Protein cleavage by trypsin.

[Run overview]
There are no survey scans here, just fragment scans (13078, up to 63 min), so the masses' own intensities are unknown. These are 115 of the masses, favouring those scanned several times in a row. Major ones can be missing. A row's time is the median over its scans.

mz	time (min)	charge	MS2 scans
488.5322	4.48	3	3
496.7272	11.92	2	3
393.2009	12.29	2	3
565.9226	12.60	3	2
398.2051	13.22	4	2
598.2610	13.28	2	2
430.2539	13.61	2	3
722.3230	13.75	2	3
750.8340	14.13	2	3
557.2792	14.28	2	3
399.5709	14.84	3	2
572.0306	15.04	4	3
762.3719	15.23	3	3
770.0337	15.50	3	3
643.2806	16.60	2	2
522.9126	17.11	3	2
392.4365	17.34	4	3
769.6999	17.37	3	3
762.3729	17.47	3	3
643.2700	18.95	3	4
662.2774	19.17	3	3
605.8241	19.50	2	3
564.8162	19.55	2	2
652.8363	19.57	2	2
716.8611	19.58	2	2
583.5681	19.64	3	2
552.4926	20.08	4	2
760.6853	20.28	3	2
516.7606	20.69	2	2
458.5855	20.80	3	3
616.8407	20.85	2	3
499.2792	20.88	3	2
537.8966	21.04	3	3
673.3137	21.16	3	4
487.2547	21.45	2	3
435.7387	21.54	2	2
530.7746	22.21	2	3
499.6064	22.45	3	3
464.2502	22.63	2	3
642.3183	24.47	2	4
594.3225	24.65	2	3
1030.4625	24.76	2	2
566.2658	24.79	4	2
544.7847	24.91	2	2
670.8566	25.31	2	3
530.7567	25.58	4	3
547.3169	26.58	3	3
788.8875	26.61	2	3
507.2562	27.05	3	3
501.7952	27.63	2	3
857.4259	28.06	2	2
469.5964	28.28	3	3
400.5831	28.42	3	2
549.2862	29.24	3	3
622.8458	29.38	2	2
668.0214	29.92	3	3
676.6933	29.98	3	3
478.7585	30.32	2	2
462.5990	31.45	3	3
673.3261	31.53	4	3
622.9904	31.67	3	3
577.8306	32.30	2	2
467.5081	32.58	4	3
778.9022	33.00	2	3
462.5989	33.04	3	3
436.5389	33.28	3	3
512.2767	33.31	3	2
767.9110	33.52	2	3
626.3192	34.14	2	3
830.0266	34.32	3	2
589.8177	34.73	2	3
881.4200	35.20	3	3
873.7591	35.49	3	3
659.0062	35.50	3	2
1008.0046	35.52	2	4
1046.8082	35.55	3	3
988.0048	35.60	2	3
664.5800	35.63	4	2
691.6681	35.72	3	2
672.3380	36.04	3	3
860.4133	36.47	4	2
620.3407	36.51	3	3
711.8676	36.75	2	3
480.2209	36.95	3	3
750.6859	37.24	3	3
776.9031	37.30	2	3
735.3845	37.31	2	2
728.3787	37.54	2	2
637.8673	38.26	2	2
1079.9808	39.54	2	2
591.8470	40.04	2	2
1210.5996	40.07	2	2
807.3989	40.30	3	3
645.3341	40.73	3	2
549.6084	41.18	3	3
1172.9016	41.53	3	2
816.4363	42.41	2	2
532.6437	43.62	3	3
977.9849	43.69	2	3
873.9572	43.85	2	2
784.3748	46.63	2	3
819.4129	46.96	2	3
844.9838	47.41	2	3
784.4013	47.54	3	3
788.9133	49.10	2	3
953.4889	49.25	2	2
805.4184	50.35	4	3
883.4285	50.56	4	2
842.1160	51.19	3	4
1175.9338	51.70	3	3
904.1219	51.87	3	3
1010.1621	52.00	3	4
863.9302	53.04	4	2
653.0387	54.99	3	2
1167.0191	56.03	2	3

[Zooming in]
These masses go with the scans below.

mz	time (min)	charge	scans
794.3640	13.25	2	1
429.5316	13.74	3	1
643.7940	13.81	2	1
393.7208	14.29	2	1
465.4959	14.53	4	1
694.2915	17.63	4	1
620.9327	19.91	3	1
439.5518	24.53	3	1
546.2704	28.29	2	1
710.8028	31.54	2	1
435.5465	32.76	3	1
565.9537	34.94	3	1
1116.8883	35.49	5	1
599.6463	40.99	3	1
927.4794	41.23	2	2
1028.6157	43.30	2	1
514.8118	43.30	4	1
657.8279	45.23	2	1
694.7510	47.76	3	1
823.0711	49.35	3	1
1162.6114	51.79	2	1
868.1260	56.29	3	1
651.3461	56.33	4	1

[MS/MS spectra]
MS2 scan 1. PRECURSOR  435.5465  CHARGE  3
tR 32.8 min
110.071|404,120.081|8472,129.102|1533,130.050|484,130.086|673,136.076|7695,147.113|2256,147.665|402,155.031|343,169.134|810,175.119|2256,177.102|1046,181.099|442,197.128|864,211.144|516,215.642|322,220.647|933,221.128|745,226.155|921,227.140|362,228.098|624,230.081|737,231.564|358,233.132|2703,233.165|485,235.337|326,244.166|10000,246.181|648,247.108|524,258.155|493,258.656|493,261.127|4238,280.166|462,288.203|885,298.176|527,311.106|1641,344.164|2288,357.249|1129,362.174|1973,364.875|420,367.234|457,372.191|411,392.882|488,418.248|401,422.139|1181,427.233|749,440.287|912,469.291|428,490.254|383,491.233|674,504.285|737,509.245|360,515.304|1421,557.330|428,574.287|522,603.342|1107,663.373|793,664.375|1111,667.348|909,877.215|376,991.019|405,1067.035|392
ID: M[Oxidation]LTFEYM[Oxidation]IPK, probability 99%
Fragment assignments:
147.11,y1 +K
244.17,y2 +P
357.25,y3 +I
504.29,y4 +M[Oxidation]
667.35,y5 +Y
261.13,b2 +M[Oxidation]L
362.17,b3 +T
509.25,b4 +F
129.10,y1-H2O
130.09,y1-NH3
226.16,y2-H2O
227.14,y2-NH3
440.29,y4-CH4SO
197.13,b2-CH4SO
298.18,b3-CH4SO
344.16,b3-H2O
491.23,b4-H2O
574.29,b5-CH4SO
233.13,a2
211.14,int IP
311.11,int YM[Oxidation]
120.08,imm F
136.08,imm Y

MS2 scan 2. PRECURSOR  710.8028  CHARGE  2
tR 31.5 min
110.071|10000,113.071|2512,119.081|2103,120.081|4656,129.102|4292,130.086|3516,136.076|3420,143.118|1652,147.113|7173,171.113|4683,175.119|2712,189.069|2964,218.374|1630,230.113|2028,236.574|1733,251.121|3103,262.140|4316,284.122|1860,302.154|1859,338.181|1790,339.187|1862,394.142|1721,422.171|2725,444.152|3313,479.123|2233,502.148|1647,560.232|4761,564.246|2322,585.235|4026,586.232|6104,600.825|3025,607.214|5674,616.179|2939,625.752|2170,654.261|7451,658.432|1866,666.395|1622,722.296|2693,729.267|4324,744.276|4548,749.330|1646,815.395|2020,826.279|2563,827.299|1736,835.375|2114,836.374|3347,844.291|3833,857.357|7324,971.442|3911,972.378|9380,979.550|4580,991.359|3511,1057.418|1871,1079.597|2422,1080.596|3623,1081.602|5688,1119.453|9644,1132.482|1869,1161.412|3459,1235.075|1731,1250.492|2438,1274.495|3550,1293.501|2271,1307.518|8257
ID: LGMFDLHYC[Carbamidomethyl]DK, carrying a sodium ion in place of a proton (+21.982 Da) at an undetermined site, probability 90%
Fragment assignments:
147.11,y1 +K
262.14,y2 +D
422.17,y3 +C[Carbamidomethyl]
585.24,y4 +Y
722.30,y5 +H
835.38,y6 +L
972.38,y7 +D[Cation:Na]
1119.45,y8 +F
560.23,y8++
1250.49,y9 +M
625.75,y9++
1307.52,y10 +G
654.26,y10++
171.11,b2 +LG
302.15,b3 +M
586.23,b5 +FD[Cation:Na]
836.37,b7 +LH
1274.50,b10 +YC[Carbamidomethyl]D
129.10,y1-H2O
130.09,y1-NH3
143.12,a2
189.07,int GM
110.07,imm H
120.08,imm F
136.08,imm Y

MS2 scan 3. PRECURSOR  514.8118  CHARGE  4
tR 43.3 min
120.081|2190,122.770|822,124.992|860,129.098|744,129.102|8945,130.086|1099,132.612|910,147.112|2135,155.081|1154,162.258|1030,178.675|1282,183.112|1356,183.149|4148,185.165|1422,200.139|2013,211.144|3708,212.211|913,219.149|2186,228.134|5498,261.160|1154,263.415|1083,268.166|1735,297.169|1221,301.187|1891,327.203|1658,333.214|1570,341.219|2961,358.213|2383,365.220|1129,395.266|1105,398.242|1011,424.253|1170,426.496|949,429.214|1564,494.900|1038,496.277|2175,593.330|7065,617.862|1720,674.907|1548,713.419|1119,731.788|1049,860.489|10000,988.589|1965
ID: LNLVATPLFVKPGIPYSVK, probability 99%
Fragment assignments:
147.11,y1 +K
333.21,y3 +SV
496.28,y4 +Y
593.33,y5 +P
297.17,y5++
860.49,y8 +PGI
988.59,y9 +K
617.86,y11++ +FV
228.13,b2 +LN
341.22,b3 +L
129.10,y1-H2O
130.09,y1-NH3
200.14,a2
155.08,int PG
183.15,int PL-CO
211.14,int PL
261.16,int LF
268.17,int PGI
327.20,int NLV
358.21,int PLF
365.22,int PGIP
398.24,int NLVA
120.08,imm F

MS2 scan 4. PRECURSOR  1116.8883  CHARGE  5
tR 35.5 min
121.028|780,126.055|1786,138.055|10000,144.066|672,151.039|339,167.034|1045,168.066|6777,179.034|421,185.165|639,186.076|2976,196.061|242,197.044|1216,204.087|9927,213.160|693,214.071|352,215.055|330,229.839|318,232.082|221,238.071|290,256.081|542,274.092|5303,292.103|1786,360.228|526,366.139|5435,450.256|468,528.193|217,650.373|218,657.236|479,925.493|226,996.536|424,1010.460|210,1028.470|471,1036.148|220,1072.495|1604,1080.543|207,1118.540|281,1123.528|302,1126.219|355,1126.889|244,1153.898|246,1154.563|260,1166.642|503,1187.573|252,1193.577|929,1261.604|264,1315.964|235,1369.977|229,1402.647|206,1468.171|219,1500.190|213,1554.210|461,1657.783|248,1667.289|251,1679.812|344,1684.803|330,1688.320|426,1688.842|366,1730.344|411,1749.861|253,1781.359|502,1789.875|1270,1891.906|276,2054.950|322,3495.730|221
ID: VIFITANEANHNSN[Glycan:HexNAc4Hex5NeuAc2]TTTDEHGLAQFSITTTK, probability 90%
Fragment assignments:
450.26,y4
650.37,y6 +SI
925.49,y8 +QF
996.54,y9 +A
1166.64,y11 +GL
1749.86,y16
213.16,b2 +VI
360.23,b3 +F
1500.19,y28-NH3++
2054.95,b19-H2O
1028.47,b19-NH3++
185.17,a2
138.06,HexNAc fragment
144.07,HexNAc fragment
168.07,HexNAc-2H2O
186.08,HexNAc-H2O
204.09,HexNAc
274.09,NeuAc-H2O
292.10,NeuAc
366.14,HexHexNAc
528.19,Hex2HexNAc
657.24,HexHexNAcNeuAc
1688.32,Y0++
1789.88,Y1++

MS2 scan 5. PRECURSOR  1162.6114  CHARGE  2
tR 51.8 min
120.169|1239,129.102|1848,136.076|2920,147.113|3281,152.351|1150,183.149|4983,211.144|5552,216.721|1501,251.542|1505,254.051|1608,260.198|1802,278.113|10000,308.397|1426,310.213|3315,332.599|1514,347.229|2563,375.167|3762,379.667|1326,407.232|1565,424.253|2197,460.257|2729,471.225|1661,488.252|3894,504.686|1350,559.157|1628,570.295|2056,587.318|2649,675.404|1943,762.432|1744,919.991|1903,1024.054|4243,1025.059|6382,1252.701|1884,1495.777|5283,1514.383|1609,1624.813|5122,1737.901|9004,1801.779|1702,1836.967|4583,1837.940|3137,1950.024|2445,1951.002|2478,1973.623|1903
ID: YNPLVLENELNAAVSLSGASLK with a sodium ion in place of a proton (+21.982 Da) (unlocalised), probability 90%
Fragment assignments:
147.11,y1 +K
260.20,y2 +L
347.23,y3 +S
675.40,y7
762.43,y8 +S
1495.78,y15
1624.81,y16 +E
1737.90,y17 +L
1836.97,y18 +V
1024.05,y20++ +PL
278.11,b2 +YN
375.17,b3 +P
488.25,b4 +L
587.32,b5 +V
129.10,y1-H2O
471.23,b4-NH3
570.30,b5-NH3
460.26,a4
183.15,int PL-CO
211.14,int PL
310.21,int PLV
424.25,int NPLV
136.08,imm Y

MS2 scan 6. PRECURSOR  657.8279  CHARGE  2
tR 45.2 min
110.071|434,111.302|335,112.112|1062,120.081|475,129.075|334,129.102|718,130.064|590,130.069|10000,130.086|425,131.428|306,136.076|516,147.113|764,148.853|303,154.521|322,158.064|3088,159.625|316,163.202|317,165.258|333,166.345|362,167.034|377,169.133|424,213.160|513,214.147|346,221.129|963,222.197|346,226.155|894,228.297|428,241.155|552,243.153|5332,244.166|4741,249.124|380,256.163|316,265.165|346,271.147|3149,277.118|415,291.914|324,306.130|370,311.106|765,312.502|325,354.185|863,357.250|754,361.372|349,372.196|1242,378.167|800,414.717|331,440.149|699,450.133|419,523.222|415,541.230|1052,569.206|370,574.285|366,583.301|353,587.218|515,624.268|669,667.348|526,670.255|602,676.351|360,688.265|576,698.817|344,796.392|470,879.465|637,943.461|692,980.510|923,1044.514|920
Compared with scan 1, this peptide measures about 10.02 Da heavier. Shared peaks include scan 1's y1, y2, y3 and y5. Moved by the same mass: that scan's b2 to 271.15, b3 to 372.20.
ID: [Delta:H(2)C(2)]-MLTFEYM[Oxidation]IPK, probability 90%
Fragment assignments:
147.11,y1 +K
244.17,y2 +P
357.25,y3 +I
667.35,y5 +YM[Oxidation]
796.39,y6 +E
943.46,y7 +F
1044.51,y8 +T
158.06,b1 +[Delta:H(2)C(2)]-M
271.15,b2 +L
372.20,b3 +T
129.10,y1-H2O
130.09,y1-NH3
226.16,y2-H2O
879.47,y7-CH4SO
980.51,y8-CH4SO
354.19,b3-H2O
130.07,a1
243.15,a2
221.13,int TF-CO
249.12,int TF
277.12,int FE
311.11,int YM[Oxidation]
378.17,int TFE
440.15,int EYM[Oxidation]
541.23,int TFEY
587.22,int FEYM[Oxidation]
120.08,imm F
136.08,imm Y

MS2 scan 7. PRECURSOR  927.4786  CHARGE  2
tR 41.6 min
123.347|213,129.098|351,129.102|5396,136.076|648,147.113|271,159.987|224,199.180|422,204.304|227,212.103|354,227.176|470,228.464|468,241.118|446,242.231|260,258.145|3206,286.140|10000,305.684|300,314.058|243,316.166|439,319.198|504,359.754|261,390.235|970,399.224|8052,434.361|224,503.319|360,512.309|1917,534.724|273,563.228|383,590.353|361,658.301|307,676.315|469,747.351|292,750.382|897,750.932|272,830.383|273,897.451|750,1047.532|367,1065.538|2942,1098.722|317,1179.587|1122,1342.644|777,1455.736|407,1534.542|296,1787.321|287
ID: [Carbamidomethyl]-VELLYNPAFC[Carbamidomethyl]SLATAK, probability 70%
Fragment assignments:
147.11,y1 +K
319.20,y3 +TA
390.24,y4 +A
503.32,y5 +L
590.35,y6 +S
750.38,y7 +C[Carbamidomethyl]
897.45,y8 +F
1065.54,y10 +PA
1179.59,y11 +N
1342.64,y12 +Y
1455.74,y13 +L
286.14,b2 +[Carbamidomethyl]-VE
399.22,b3 +L
512.31,b4 +L
1047.53,y10-H2O
129.10,a1
258.15,a2
199.18,int LL-CO
212.10,int NP
227.18,int LL
316.17,int PAF
563.23,int PAFC[Carbamidomethyl]S
676.32,int PAFC[Carbamidomethyl]SL
136.08,imm Y

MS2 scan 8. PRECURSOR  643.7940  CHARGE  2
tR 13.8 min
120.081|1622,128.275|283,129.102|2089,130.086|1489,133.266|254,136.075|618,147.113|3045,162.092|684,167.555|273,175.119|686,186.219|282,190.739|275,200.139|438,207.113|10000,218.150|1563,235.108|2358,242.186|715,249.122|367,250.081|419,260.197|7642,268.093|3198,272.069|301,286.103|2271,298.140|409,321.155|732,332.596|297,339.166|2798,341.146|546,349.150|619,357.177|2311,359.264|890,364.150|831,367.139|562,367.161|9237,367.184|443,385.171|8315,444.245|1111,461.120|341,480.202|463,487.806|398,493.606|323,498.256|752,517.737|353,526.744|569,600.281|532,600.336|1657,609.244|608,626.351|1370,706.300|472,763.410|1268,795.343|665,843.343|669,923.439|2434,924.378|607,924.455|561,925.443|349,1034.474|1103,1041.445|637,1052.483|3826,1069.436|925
ID: SFEC[Carbamidomethyl]YRPEAK, probability 99%
Fragment assignments:
147.11,y1 +K
218.15,y2 +A
444.25,y4 +PE
763.41,y6 +YR
923.44,y7 +C[Carbamidomethyl]
1052.48,y8 +E
526.74,y8++
600.28,y9++ +F
235.11,b2 +SF
364.15,b3 +E
843.34,b6 +C[Carbamidomethyl]YR
1069.44,b8 +PE
129.10,y1-H2O
130.09,y1-NH3
200.14,y2-H2O
1034.47,y8-H2O
517.74,y8-H2O++
207.11,a2
1041.45,a8
298.14,int PEA
480.20,int C[Carbamidomethyl]YR
609.24,int EC[Carbamidomethyl]YR
120.08,imm F
136.08,imm Y

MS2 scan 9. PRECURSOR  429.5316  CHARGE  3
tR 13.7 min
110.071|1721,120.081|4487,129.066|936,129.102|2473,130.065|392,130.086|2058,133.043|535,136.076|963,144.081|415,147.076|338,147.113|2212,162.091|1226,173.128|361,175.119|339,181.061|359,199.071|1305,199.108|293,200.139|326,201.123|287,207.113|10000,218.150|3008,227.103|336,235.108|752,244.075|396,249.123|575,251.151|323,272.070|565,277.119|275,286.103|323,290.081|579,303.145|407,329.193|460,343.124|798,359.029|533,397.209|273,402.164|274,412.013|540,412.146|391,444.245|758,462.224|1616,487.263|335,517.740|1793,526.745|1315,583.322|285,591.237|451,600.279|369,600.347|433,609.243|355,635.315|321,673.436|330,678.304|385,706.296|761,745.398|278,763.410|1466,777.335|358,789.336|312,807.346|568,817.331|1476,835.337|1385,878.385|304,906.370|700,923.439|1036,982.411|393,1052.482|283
Same neutral mass as scan 8, in a different charge state and at about the same time. The peaks in common include that scan's y1, y2, y4, y6, y7, y8, y8++ and y9++.
ID: SFEC[Carbamidomethyl]YRPEAK, probability 99%
Fragment assignments:
147.11,y1 +K
218.15,y2 +A
444.25,y4 +PE
600.35,y5 +R
763.41,y6 +Y
923.44,y7 +C[Carbamidomethyl]
462.22,y7++
1052.48,y8 +E
526.75,y8++
600.28,y9++ +F
235.11,b2 +SF
129.10,y1-H2O
130.09,y1-NH3
200.14,y2-H2O
201.12,y2-NH3
583.32,y5-NH3
745.40,y6-H2O
517.74,y8-H2O++
207.11,a2
199.11,int PE-CO
227.10,int PE
249.12,int FE-CO
272.07,int EC[Carbamidomethyl]-H2O
277.12,int FE
290.08,int EC[Carbamidomethyl]
609.24,int EC[Carbamidomethyl]YR
120.08,imm F
133.04,imm C(cam)
136.08,imm Y

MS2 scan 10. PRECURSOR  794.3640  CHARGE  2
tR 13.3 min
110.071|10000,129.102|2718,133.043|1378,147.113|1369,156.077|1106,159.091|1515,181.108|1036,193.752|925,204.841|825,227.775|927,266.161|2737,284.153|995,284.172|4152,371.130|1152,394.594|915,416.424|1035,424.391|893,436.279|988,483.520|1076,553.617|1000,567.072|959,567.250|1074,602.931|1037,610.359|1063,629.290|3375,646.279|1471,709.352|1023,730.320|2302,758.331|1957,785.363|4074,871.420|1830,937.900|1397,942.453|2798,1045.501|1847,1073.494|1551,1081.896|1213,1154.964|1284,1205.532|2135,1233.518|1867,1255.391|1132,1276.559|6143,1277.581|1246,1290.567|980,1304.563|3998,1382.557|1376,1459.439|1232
ID: VREEDEIAMC[Carbamidomethyl]AHK, probability 98%
Fragment assignments:
147.11,y1 +K
284.17,y2 +H
646.28,y5 +MC[Carbamidomethyl]A
629.29,b5
758.33,b6 +E
871.42,b7 +I
942.45,b8 +A
1073.49,b9 +M
1233.52,b10 +C[Carbamidomethyl]
1304.56,b11 +A
129.10,y1-H2O
266.16,y2-H2O
1045.50,a9
1205.53,a10
1276.56,a11
785.36,parent-H2O++
110.07,imm H
133.04,imm C(cam)

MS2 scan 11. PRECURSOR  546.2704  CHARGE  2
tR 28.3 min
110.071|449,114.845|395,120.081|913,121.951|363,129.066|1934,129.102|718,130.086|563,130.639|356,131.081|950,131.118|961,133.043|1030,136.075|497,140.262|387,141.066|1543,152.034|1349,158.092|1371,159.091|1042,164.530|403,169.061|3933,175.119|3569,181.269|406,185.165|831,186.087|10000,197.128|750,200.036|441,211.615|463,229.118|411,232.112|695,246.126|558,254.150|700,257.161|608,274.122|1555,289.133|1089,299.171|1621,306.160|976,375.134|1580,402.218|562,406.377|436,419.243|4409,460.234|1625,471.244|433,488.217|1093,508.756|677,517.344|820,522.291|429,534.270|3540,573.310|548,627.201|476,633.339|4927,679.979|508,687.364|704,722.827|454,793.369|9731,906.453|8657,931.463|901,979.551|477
ID: GQLC[Carbamidomethyl]VDLMR, probability 99%
Fragment assignments:
175.12,y1 +R
306.16,y2 +M
419.24,y3 +L
534.27,y4 +D
633.34,y5 +V
793.37,y6 +C[Carbamidomethyl]
906.45,y7 +L
186.09,b2 +GQ
299.17,b3 +L
289.13,y2-NH3
402.22,y3-NH3
508.76,y8-H2O++
169.06,b2-NH3
158.09,a2
229.12,int DL
246.13,int LC[Carbamidomethyl]-CO
274.12,int LC[Carbamidomethyl]
375.13,int C[Carbamidomethyl]VD
488.22,int LC[Carbamidomethyl]VD
133.04,imm C(cam)

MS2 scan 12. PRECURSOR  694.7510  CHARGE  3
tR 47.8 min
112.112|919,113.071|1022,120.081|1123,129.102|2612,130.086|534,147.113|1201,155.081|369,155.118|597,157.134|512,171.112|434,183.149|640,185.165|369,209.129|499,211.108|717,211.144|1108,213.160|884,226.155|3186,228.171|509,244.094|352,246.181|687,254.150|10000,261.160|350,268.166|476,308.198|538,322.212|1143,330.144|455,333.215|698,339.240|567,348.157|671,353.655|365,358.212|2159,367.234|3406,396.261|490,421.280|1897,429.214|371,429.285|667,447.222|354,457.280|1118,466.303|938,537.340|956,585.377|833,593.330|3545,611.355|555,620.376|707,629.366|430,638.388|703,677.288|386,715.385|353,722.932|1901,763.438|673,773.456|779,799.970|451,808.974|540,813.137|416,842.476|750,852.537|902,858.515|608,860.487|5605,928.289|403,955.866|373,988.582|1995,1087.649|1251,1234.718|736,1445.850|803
Compared with scan 3, the neutral mass is about 26.01 Da heavier. Shared peaks include that scan's y1, y3, y5, y8 and y9. Moved by the same mass: scan 3's b2 to 254.15, b3 to 367.23.
ID: [Delta:H(2)C(2)]-LNLVATPLFVKPGIPYSVK, probability 85%
Fragment assignments:
147.11,y1 +K
246.18,y2 +V
333.22,y3 +S
593.33,y5 +PY
763.44,y7 +GI
860.49,y8 +P
988.58,y9 +K
1087.65,y10 +V
1234.72,y11 +F
722.93,y13++ +PL
773.46,y14++ +T
808.97,y15++ +A
858.52,y16++ +V
254.15,b2 +[Delta:H(2)C(2)]-LN
367.23,b3 +L
466.30,b4 +V
537.34,b5 +A
638.39,b6 +T
129.10,y1-H2O
130.09,y1-NH3
228.17,y2-H2O
842.48,y8-H2O
799.97,y15-H2O++
620.38,b6-H2O
112.11,a1
226.16,a2
339.24,a3
155.08,int PG
171.11,int VA
183.15,int PL-CO
185.17,int LV-CO
211.14,int PL
213.16,int LV
261.16,int LF
268.17,int PGI
330.14,int PYS-H2O
348.16,int PYS
358.21,int PLF
396.26,int KPGI
447.22,int PYSV
457.28,int PLFV
585.38,int PLFVK
120.08,imm F

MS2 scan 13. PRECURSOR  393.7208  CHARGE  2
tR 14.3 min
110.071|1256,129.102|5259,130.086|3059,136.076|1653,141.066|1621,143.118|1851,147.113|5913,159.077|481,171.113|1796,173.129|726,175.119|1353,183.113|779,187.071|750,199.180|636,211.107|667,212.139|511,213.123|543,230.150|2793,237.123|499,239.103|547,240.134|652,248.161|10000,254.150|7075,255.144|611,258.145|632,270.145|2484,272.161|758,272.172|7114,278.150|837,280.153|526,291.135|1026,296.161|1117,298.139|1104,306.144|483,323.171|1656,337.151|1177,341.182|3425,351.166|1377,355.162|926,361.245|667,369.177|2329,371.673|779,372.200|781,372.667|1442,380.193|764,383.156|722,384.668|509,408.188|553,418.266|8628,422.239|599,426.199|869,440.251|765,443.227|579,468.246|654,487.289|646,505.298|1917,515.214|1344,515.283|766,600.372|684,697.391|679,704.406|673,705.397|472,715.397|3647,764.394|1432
ID: ADLS[Dehydrated]GITK, probability 35%; else AD[Dehydrated]LSGITK, probability 30%
Positional isomers that this scan does not fully resolve.
Fragment assignments under the best match:
147.11,y1 +K
248.16,y2 +T
361.25,y3 +I
418.27,y4 +G
487.29,y5 +S[Dehydrated]
600.37,y6 +L
715.40,y7 +D
187.07,b2 +AD
369.18,b4 +LS[Dehydrated]
426.20,b5 +G
129.10,y1-H2O
130.09,y1-NH3
230.15,y2-H2O
697.39,y7-H2O
351.17,b4-H2O
408.19,b5-H2O
159.08,a2
272.16,a3
341.18,a4
143.12,int GI-CO
171.11,int GI
183.11,int LS[Dehydrated]
240.13,int LS[Dehydrated]G
298.14,int DLS[Dehydrated]
355.16,int DLS[Dehydrated]G

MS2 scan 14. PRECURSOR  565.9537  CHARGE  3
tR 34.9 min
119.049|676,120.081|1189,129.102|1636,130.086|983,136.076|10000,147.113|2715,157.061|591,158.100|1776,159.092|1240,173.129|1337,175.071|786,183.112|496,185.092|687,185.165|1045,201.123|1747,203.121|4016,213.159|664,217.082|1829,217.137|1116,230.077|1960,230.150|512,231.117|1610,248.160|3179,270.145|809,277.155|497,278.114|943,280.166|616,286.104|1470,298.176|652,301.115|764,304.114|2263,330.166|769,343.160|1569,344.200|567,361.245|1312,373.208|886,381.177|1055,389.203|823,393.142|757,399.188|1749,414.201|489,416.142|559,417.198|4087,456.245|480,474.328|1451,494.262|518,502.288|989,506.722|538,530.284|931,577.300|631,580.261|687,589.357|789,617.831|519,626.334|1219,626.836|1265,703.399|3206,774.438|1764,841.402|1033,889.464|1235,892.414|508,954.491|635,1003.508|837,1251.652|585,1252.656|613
ID: ISSEIYNDANDLLTK, probability 99%
Fragment assignments:
147.11,y1 +K
248.16,y2 +T
361.25,y3 +L
474.33,y4 +L
589.36,y5 +D
703.40,y6 +N
774.44,y7 +A
889.46,y8 +D
1003.51,y9 +N
201.12,b2 +IS
417.20,b4 +SE
530.28,b5 +I
129.10,y1-H2O
130.09,y1-NH3
230.15,y2-H2O
183.11,b2-H2O
270.15,b3-H2O
399.19,b4-H2O
173.13,a2
389.20,a4
502.29,a5
157.06,int SS-H2O
175.07,int SS
217.08,int SE
230.08,int ND
277.16,int IY
278.11,int YN
286.10,int SSE-H2O
301.12,int NDA
304.11,int SSE
330.17,int SEI
343.16,int NDL
393.14,int YND
414.20,int ANDL
416.14,int DAND
456.25,int NDLL
136.08,imm Y

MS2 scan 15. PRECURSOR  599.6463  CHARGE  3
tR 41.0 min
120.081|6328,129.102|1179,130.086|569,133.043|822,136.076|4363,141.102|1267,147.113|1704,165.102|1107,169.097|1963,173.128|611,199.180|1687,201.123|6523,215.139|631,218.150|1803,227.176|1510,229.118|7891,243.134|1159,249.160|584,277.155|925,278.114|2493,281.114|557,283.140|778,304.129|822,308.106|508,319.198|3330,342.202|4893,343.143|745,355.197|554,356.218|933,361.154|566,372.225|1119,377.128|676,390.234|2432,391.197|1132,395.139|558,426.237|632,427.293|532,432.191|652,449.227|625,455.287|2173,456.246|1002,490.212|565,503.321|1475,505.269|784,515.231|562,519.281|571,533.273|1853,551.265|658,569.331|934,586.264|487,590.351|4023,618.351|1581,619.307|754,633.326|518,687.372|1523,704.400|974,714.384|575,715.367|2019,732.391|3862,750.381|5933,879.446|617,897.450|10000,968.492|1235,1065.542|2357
ID: VELLYNPAFC[Carbamidomethyl]SLATAK, probability 99%
Fragment assignments:
147.11,y1 +K
218.15,y2 +A
319.20,y3 +T
390.23,y4 +A
503.32,y5 +L
590.35,y6 +S
750.38,y7 +C[Carbamidomethyl]
897.45,y8 +F
449.23,y8++
968.49,y9 +A
1065.54,y10 +P
533.27,y10++
229.12,b2 +VE
342.20,b3 +L
455.29,b4 +L
618.35,b5 +Y
732.39,b6 +N
129.10,y1-H2O
130.09,y1-NH3
372.23,y4-H2O
879.45,y8-H2O
714.38,b6-H2O
715.37,b6-NH3
201.12,a2
427.29,a4
704.40,a6
141.10,int PA-CO
169.10,int PA
199.18,int LL-CO
215.14,int EL-CO
227.18,int LL
243.13,int EL
249.16,int LY-CO
277.16,int LY
278.11,int YN
283.14,int NPA
308.11,int FC[Carbamidomethyl]
343.14,int C[Carbamidomethyl]SL-H2O
356.22,int ELL
361.15,int C[Carbamidomethyl]SL
377.13,int FC[Carbamidomethyl]S-H2O
391.20,int LYN
395.14,int FC[Carbamidomethyl]S
432.19,int C[Carbamidomethyl]SLA
519.28,int ELLY
120.08,imm F
133.04,imm C(cam)
136.08,imm Y

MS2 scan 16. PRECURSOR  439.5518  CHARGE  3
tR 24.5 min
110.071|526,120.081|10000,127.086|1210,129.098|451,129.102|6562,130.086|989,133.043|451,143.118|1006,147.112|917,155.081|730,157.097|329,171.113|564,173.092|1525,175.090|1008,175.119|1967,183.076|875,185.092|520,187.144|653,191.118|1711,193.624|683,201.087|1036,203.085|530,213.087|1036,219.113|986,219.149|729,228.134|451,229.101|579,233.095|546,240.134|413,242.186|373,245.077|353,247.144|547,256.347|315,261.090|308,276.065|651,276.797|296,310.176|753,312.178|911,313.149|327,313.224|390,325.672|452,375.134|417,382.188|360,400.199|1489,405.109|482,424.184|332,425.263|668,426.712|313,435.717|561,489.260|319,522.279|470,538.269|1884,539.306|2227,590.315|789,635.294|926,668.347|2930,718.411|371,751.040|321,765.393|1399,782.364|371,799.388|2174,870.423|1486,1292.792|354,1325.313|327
ID: EAVFAMENIHR, probability 99%
Fragment assignments:
175.12,y1 +R
312.18,y2 +H
425.26,y3 +I
539.31,y4 +N
668.35,y5 +E
799.39,y6 +M
400.20,y6++
870.42,y7 +A
435.72,y7++
201.09,b2 +EA
522.28,y4-NH3
325.67,y5-H2O++
782.36,y6-NH3
426.71,y7-H2O++
183.08,b2-H2O
173.09,a2
143.12,int AV-CO
171.11,int AV
175.09,int AM-CO
191.12,int FA-CO
203.09,int AM
219.11,int FA
219.15,int VF-CO
228.13,int NI
233.10,int ME-CO
247.14,int VF
261.09,int ME
375.13,int MEN
110.07,imm H
120.08,imm F

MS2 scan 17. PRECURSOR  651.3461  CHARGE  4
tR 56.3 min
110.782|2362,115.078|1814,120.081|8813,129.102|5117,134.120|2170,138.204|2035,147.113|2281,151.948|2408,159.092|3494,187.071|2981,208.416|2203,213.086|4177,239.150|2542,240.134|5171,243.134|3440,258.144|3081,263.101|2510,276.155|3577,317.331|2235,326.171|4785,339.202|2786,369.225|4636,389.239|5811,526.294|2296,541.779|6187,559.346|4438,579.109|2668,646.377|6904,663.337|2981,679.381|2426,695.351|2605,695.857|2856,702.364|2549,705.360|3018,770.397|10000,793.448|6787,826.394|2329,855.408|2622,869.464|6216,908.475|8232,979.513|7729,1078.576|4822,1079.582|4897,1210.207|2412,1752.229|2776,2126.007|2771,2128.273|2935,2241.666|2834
ID: QKPQITEEQLETVVADFSGLLEK, probability 90%
Fragment assignments:
147.11,y1 +K
276.16,y2 +E
389.24,y3 +L
559.35,y5 +GL
646.38,y6 +S
793.45,y7 +F
908.48,y8 +D
979.51,y9 +A
1078.58,y10 +V
541.78,b9++
129.10,y1-H2O
258.14,y2-H2O
695.86,y13-NH3++
239.15,b2-H2O
240.13,b2-NH3
120.08,b2-H2O++
679.38,b6-NH3
187.07,int AD
243.13,int LE
263.10,int DF
339.20,int PQI
1079.58,y10 isotope

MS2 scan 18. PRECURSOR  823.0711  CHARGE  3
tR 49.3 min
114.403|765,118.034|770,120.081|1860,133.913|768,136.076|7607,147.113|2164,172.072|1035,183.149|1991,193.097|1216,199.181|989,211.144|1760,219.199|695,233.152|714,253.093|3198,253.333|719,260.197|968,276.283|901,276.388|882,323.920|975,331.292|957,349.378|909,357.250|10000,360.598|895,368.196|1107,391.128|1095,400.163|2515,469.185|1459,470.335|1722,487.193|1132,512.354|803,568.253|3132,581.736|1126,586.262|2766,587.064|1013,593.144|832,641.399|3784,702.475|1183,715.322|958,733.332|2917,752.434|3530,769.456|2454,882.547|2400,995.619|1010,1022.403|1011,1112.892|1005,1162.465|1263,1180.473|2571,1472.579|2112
ID: DHFSVFC[Carbamidomethyl]ETGYELLQGNLPLK, probability 99%
Fragment assignments:
147.11,y1 +K
260.20,y2 +L
357.25,y3 +P
470.34,y4 +L
641.40,y6 +GN
769.46,y7 +Q
882.55,y8 +L
995.62,y9 +L
253.09,b2 +DH
400.16,b3 +F
487.19,b4 +S
586.26,b5 +V
733.33,b6 +F
1022.40,b8 +C[Carbamidomethyl]E
1180.47,b10 +TG
1472.58,b12 +YE
752.43,y7-NH3
469.19,b4-H2O
568.25,b5-H2O
715.32,b6-H2O
1162.47,b10-H2O
581.74,b10-H2O++
172.07,int GN
183.15,int LP-CO
211.14,int LP
391.13,int C[Carbamidomethyl]ET
120.08,imm F
136.08,imm Y

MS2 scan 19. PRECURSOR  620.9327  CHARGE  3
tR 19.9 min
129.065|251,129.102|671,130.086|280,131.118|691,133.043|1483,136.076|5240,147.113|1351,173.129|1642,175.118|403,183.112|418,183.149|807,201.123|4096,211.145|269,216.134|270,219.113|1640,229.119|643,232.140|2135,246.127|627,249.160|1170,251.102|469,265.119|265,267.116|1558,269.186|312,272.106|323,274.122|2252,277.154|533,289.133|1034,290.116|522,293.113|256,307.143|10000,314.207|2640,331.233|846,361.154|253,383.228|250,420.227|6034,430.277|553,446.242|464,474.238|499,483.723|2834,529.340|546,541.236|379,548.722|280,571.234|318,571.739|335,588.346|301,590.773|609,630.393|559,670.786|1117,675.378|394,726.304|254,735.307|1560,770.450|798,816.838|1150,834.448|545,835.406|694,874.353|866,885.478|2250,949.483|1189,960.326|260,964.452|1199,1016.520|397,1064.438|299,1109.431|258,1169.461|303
ID: LDYEC[Carbamidomethyl]VDGYENRDGR, probability 99%
Fragment assignments:
175.12,y1 +R
232.14,y2 +G
483.72,y8++
541.24,y9++ +D
590.77,y10++ +V
670.79,y11++ +C[Carbamidomethyl]
735.31,y12++ +E
816.84,y13++ +Y
874.35,y14++ +D
229.12,b2 +LD
1064.44,y9-NH3
726.30,y12-H2O++
201.12,a2
133.04,imm C(cam)
136.08,imm Y

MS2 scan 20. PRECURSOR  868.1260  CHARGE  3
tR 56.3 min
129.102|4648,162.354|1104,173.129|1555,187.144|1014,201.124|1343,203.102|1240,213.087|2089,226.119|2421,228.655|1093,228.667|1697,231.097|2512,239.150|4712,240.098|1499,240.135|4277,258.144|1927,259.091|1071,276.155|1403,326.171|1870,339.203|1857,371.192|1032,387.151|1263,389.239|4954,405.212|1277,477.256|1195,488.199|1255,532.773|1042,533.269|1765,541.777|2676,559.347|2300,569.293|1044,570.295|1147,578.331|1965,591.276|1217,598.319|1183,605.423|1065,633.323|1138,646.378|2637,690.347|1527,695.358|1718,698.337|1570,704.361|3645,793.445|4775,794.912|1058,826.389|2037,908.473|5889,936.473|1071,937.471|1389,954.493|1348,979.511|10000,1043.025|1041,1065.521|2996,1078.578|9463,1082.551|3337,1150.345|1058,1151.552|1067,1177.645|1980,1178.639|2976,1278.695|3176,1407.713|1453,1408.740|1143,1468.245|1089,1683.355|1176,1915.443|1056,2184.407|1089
The same neutral mass as scan 17, at another charge and at about the same time. Recurring here: scan 17's y2, y3, y5, y6, y7, y8, y9 and y10.
ID: QKPQITEEQLETVVADFSGLLEK, probability 99%
Fragment assignments:
276.16,y2 +EK
389.24,y3 +L
559.35,y5 +GL
646.38,y6 +S
793.45,y7 +F
908.47,y8 +D
979.51,y9 +A
1078.58,y10 +V
1177.65,y11 +V
1278.70,y12 +T
954.49,b8
1082.55,b9 +Q
541.78,b9++
598.32,b10++ +L
129.10,y1-H2O
258.14,y2-H2O
239.15,b2-H2O
240.14,b2-NH3
578.33,b5-NH3
936.47,b8-H2O
937.47,b8-NH3
1065.52,b9-NH3
532.77,b9-H2O++
533.27,b9-NH3++
173.13,int TV-CO
201.12,int TV
203.10,int TE-CO
213.09,int TE-H2O
226.12,int PQ
231.10,int TE
259.09,int EE
339.20,int PQI
371.19,int EQL
387.15,int EEQ
405.21,int FSGL
488.20,int TEEQ
569.29,int PQITE
698.34,int PQITEE

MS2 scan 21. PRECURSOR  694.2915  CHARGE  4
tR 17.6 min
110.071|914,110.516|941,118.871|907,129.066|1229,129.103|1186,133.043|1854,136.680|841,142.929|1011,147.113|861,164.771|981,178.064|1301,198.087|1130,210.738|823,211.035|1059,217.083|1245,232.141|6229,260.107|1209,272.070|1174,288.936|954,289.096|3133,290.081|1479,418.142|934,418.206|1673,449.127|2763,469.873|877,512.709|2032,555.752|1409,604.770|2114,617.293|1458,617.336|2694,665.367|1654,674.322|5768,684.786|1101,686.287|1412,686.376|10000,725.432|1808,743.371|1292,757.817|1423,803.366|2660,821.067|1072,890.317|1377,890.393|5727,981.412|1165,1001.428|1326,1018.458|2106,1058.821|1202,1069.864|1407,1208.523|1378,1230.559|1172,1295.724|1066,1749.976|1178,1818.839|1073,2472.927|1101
ID: C[Carbamidomethyl]QC[Carbamidomethyl]PVGHQGLAC[Carbamidomethyl]EQMQSEGAQADGR, probability 99%
Fragment assignments:
232.14,y2 +GR
418.21,y4 +AD
674.32,y7 +GAQ
803.37,y8 +E
890.39,y9 +S
1018.46,y10 +Q
289.10,b2 +C[Carbamidomethyl]Q
449.13,b3 +C[Carbamidomethyl]
512.71,b9++
1208.52,b11 +LA
604.77,b11++
684.79,b12++ +C[Carbamidomethyl]
1001.43,y10-NH3
272.07,b2-NH3
133.04,a1
129.07,int GA
217.08,int SE
260.11,int QM
290.08,int C[Carbamidomethyl]E
418.14,int C[Carbamidomethyl]EQ
110.07,imm H

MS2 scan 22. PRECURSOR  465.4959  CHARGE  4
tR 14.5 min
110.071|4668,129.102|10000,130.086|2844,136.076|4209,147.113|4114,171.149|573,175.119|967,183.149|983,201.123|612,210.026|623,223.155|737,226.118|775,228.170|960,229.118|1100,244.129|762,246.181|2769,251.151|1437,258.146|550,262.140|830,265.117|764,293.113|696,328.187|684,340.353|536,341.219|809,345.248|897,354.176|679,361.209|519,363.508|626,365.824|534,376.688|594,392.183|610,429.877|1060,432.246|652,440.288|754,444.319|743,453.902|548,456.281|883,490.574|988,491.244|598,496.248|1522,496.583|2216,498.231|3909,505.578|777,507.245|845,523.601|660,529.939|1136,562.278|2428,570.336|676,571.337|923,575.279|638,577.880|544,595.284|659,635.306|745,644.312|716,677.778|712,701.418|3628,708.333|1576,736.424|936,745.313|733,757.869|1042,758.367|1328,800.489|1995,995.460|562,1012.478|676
ID: HLDRETQDKYEVVVK, probability 99%
Fragment assignments:
147.11,y1 +K
246.18,y2 +V
345.25,y3 +V
444.32,y4 +V
736.42,y6 +YE
251.15,b2 +HL
376.69,b6++
995.46,b8 +QD
498.23,b8++
562.28,b9++ +K
708.33,b11++ +YE
757.87,b12++ +V
505.58,b12+++
129.10,y1-H2O
130.09,y1-NH3
228.17,y2-H2O
223.16,a2
201.12,int LD-CO
229.12,int LD
244.13,int DK
265.12,int YE-CO
293.11,int YE
328.19,int EVV
392.18,int YEV
110.07,imm H
136.08,imm Y
758.37,b12++ isotope

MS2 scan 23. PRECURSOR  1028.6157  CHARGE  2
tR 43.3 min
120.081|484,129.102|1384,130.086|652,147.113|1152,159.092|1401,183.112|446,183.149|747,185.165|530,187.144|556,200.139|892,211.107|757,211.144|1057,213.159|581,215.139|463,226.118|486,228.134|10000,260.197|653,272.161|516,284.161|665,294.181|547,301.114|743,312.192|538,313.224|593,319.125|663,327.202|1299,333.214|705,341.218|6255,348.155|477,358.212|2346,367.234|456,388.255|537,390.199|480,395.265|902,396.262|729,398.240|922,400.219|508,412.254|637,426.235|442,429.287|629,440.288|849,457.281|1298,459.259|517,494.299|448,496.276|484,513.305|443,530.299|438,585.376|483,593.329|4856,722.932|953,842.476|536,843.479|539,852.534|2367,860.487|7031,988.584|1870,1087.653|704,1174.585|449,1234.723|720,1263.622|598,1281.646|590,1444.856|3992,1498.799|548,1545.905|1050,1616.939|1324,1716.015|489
Same neutral mass as scan 3, at another charge and at about the same time. Recurring here: that scan's b2, b3, y1, y3, y4, y5, y8 and y9.
ID: LNLVATPLFVKPGIPYSVK, probability 99%
Fragment assignments:
147.11,y1 +K
333.21,y3 +SV
496.28,y4 +Y
593.33,y5 +P
860.49,y8 +PGI
988.58,y9 +K
1087.65,y10 +V
1234.72,y11 +F
1444.86,y13 +PL
722.93,y13++
1545.91,y14 +T
1616.94,y15 +A
1716.02,y16 +V
228.13,b2 +LN
341.22,b3 +L
440.29,b4 +V
129.10,y1-H2O
130.09,y1-NH3
842.48,y8-H2O
211.11,b2-NH3
494.30,b5-NH3
200.14,a2
313.22,a3
183.15,int PL-CO
185.17,int LV-CO
211.14,int PL
213.16,int LV
272.16,int VAT
294.18,int TPL-H2O
312.19,int TPL
327.20,int NLV
348.16,int PYS
358.21,int PLF
396.26,int KPGI
398.24,int NLVA
457.28,int PLFV
459.26,int TPLF
585.38,int PLFVK
120.08,imm F
843.48,y8-H2O isotope

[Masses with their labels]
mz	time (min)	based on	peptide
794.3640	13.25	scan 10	VREEDEIAMC[Carbamidomethyl]AHK
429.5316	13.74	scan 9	SFEC[Carbamidomethyl]YRPEAK
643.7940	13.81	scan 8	SFEC[Carbamidomethyl]YRPEAK
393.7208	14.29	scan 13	ADLS[Dehydrated]GITK (only a guess)
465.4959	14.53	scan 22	HLDRETQDKYEVVVK
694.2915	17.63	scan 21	C[Carbamidomethyl]QC[Carbamidomethyl]PVGHQGLAC[Carbamidomethyl]EQMQSEGAQADGR
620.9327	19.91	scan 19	LDYEC[Carbamidomethyl]VDGYENRDGR
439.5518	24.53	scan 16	EAVFAMENIHR
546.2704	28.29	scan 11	GQLC[Carbamidomethyl]VDLMR
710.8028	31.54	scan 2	LGMFDLHYC[Carbamidomethyl]DK, carrying a sodium ion in place of a proton (+21.982 Da) at an undetermined site
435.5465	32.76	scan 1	M[Oxidation]LTFEYM[Oxidation]IPK
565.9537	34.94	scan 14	ISSEIYNDANDLLTK
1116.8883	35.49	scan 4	VIFITANEANHNSN[Glycan:HexNAc4Hex5NeuAc2]TTTDEHGLAQFSITTTK
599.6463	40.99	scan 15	VELLYNPAFC[Carbamidomethyl]SLATAK
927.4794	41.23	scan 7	[Carbamidomethyl]-VELLYNPAFC[Carbamidomethyl]SLATAK (uncertain)
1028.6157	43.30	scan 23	LNLVATPLFVKPGIPYSVK
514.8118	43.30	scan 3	LNLVATPLFVKPGIPYSVK
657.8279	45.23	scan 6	[Delta:H(2)C(2)]-MLTFEYM[Oxidation]IPK
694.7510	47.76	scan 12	[Delta:H(2)C(2)]-LNLVATPLFVKPGIPYSVK
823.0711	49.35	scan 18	DHFSVFC[Carbamidomethyl]ETGYELLQGNLPLK
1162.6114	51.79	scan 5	YNPLVLENELNAAVSLSGASLK plus a sodium ion in place of a proton (+21.982 Da), site not determined
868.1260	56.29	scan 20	QKPQITEEQLETVVADFSGLLEK
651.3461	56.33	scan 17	QKPQITEEQLETVVADFSGLLEK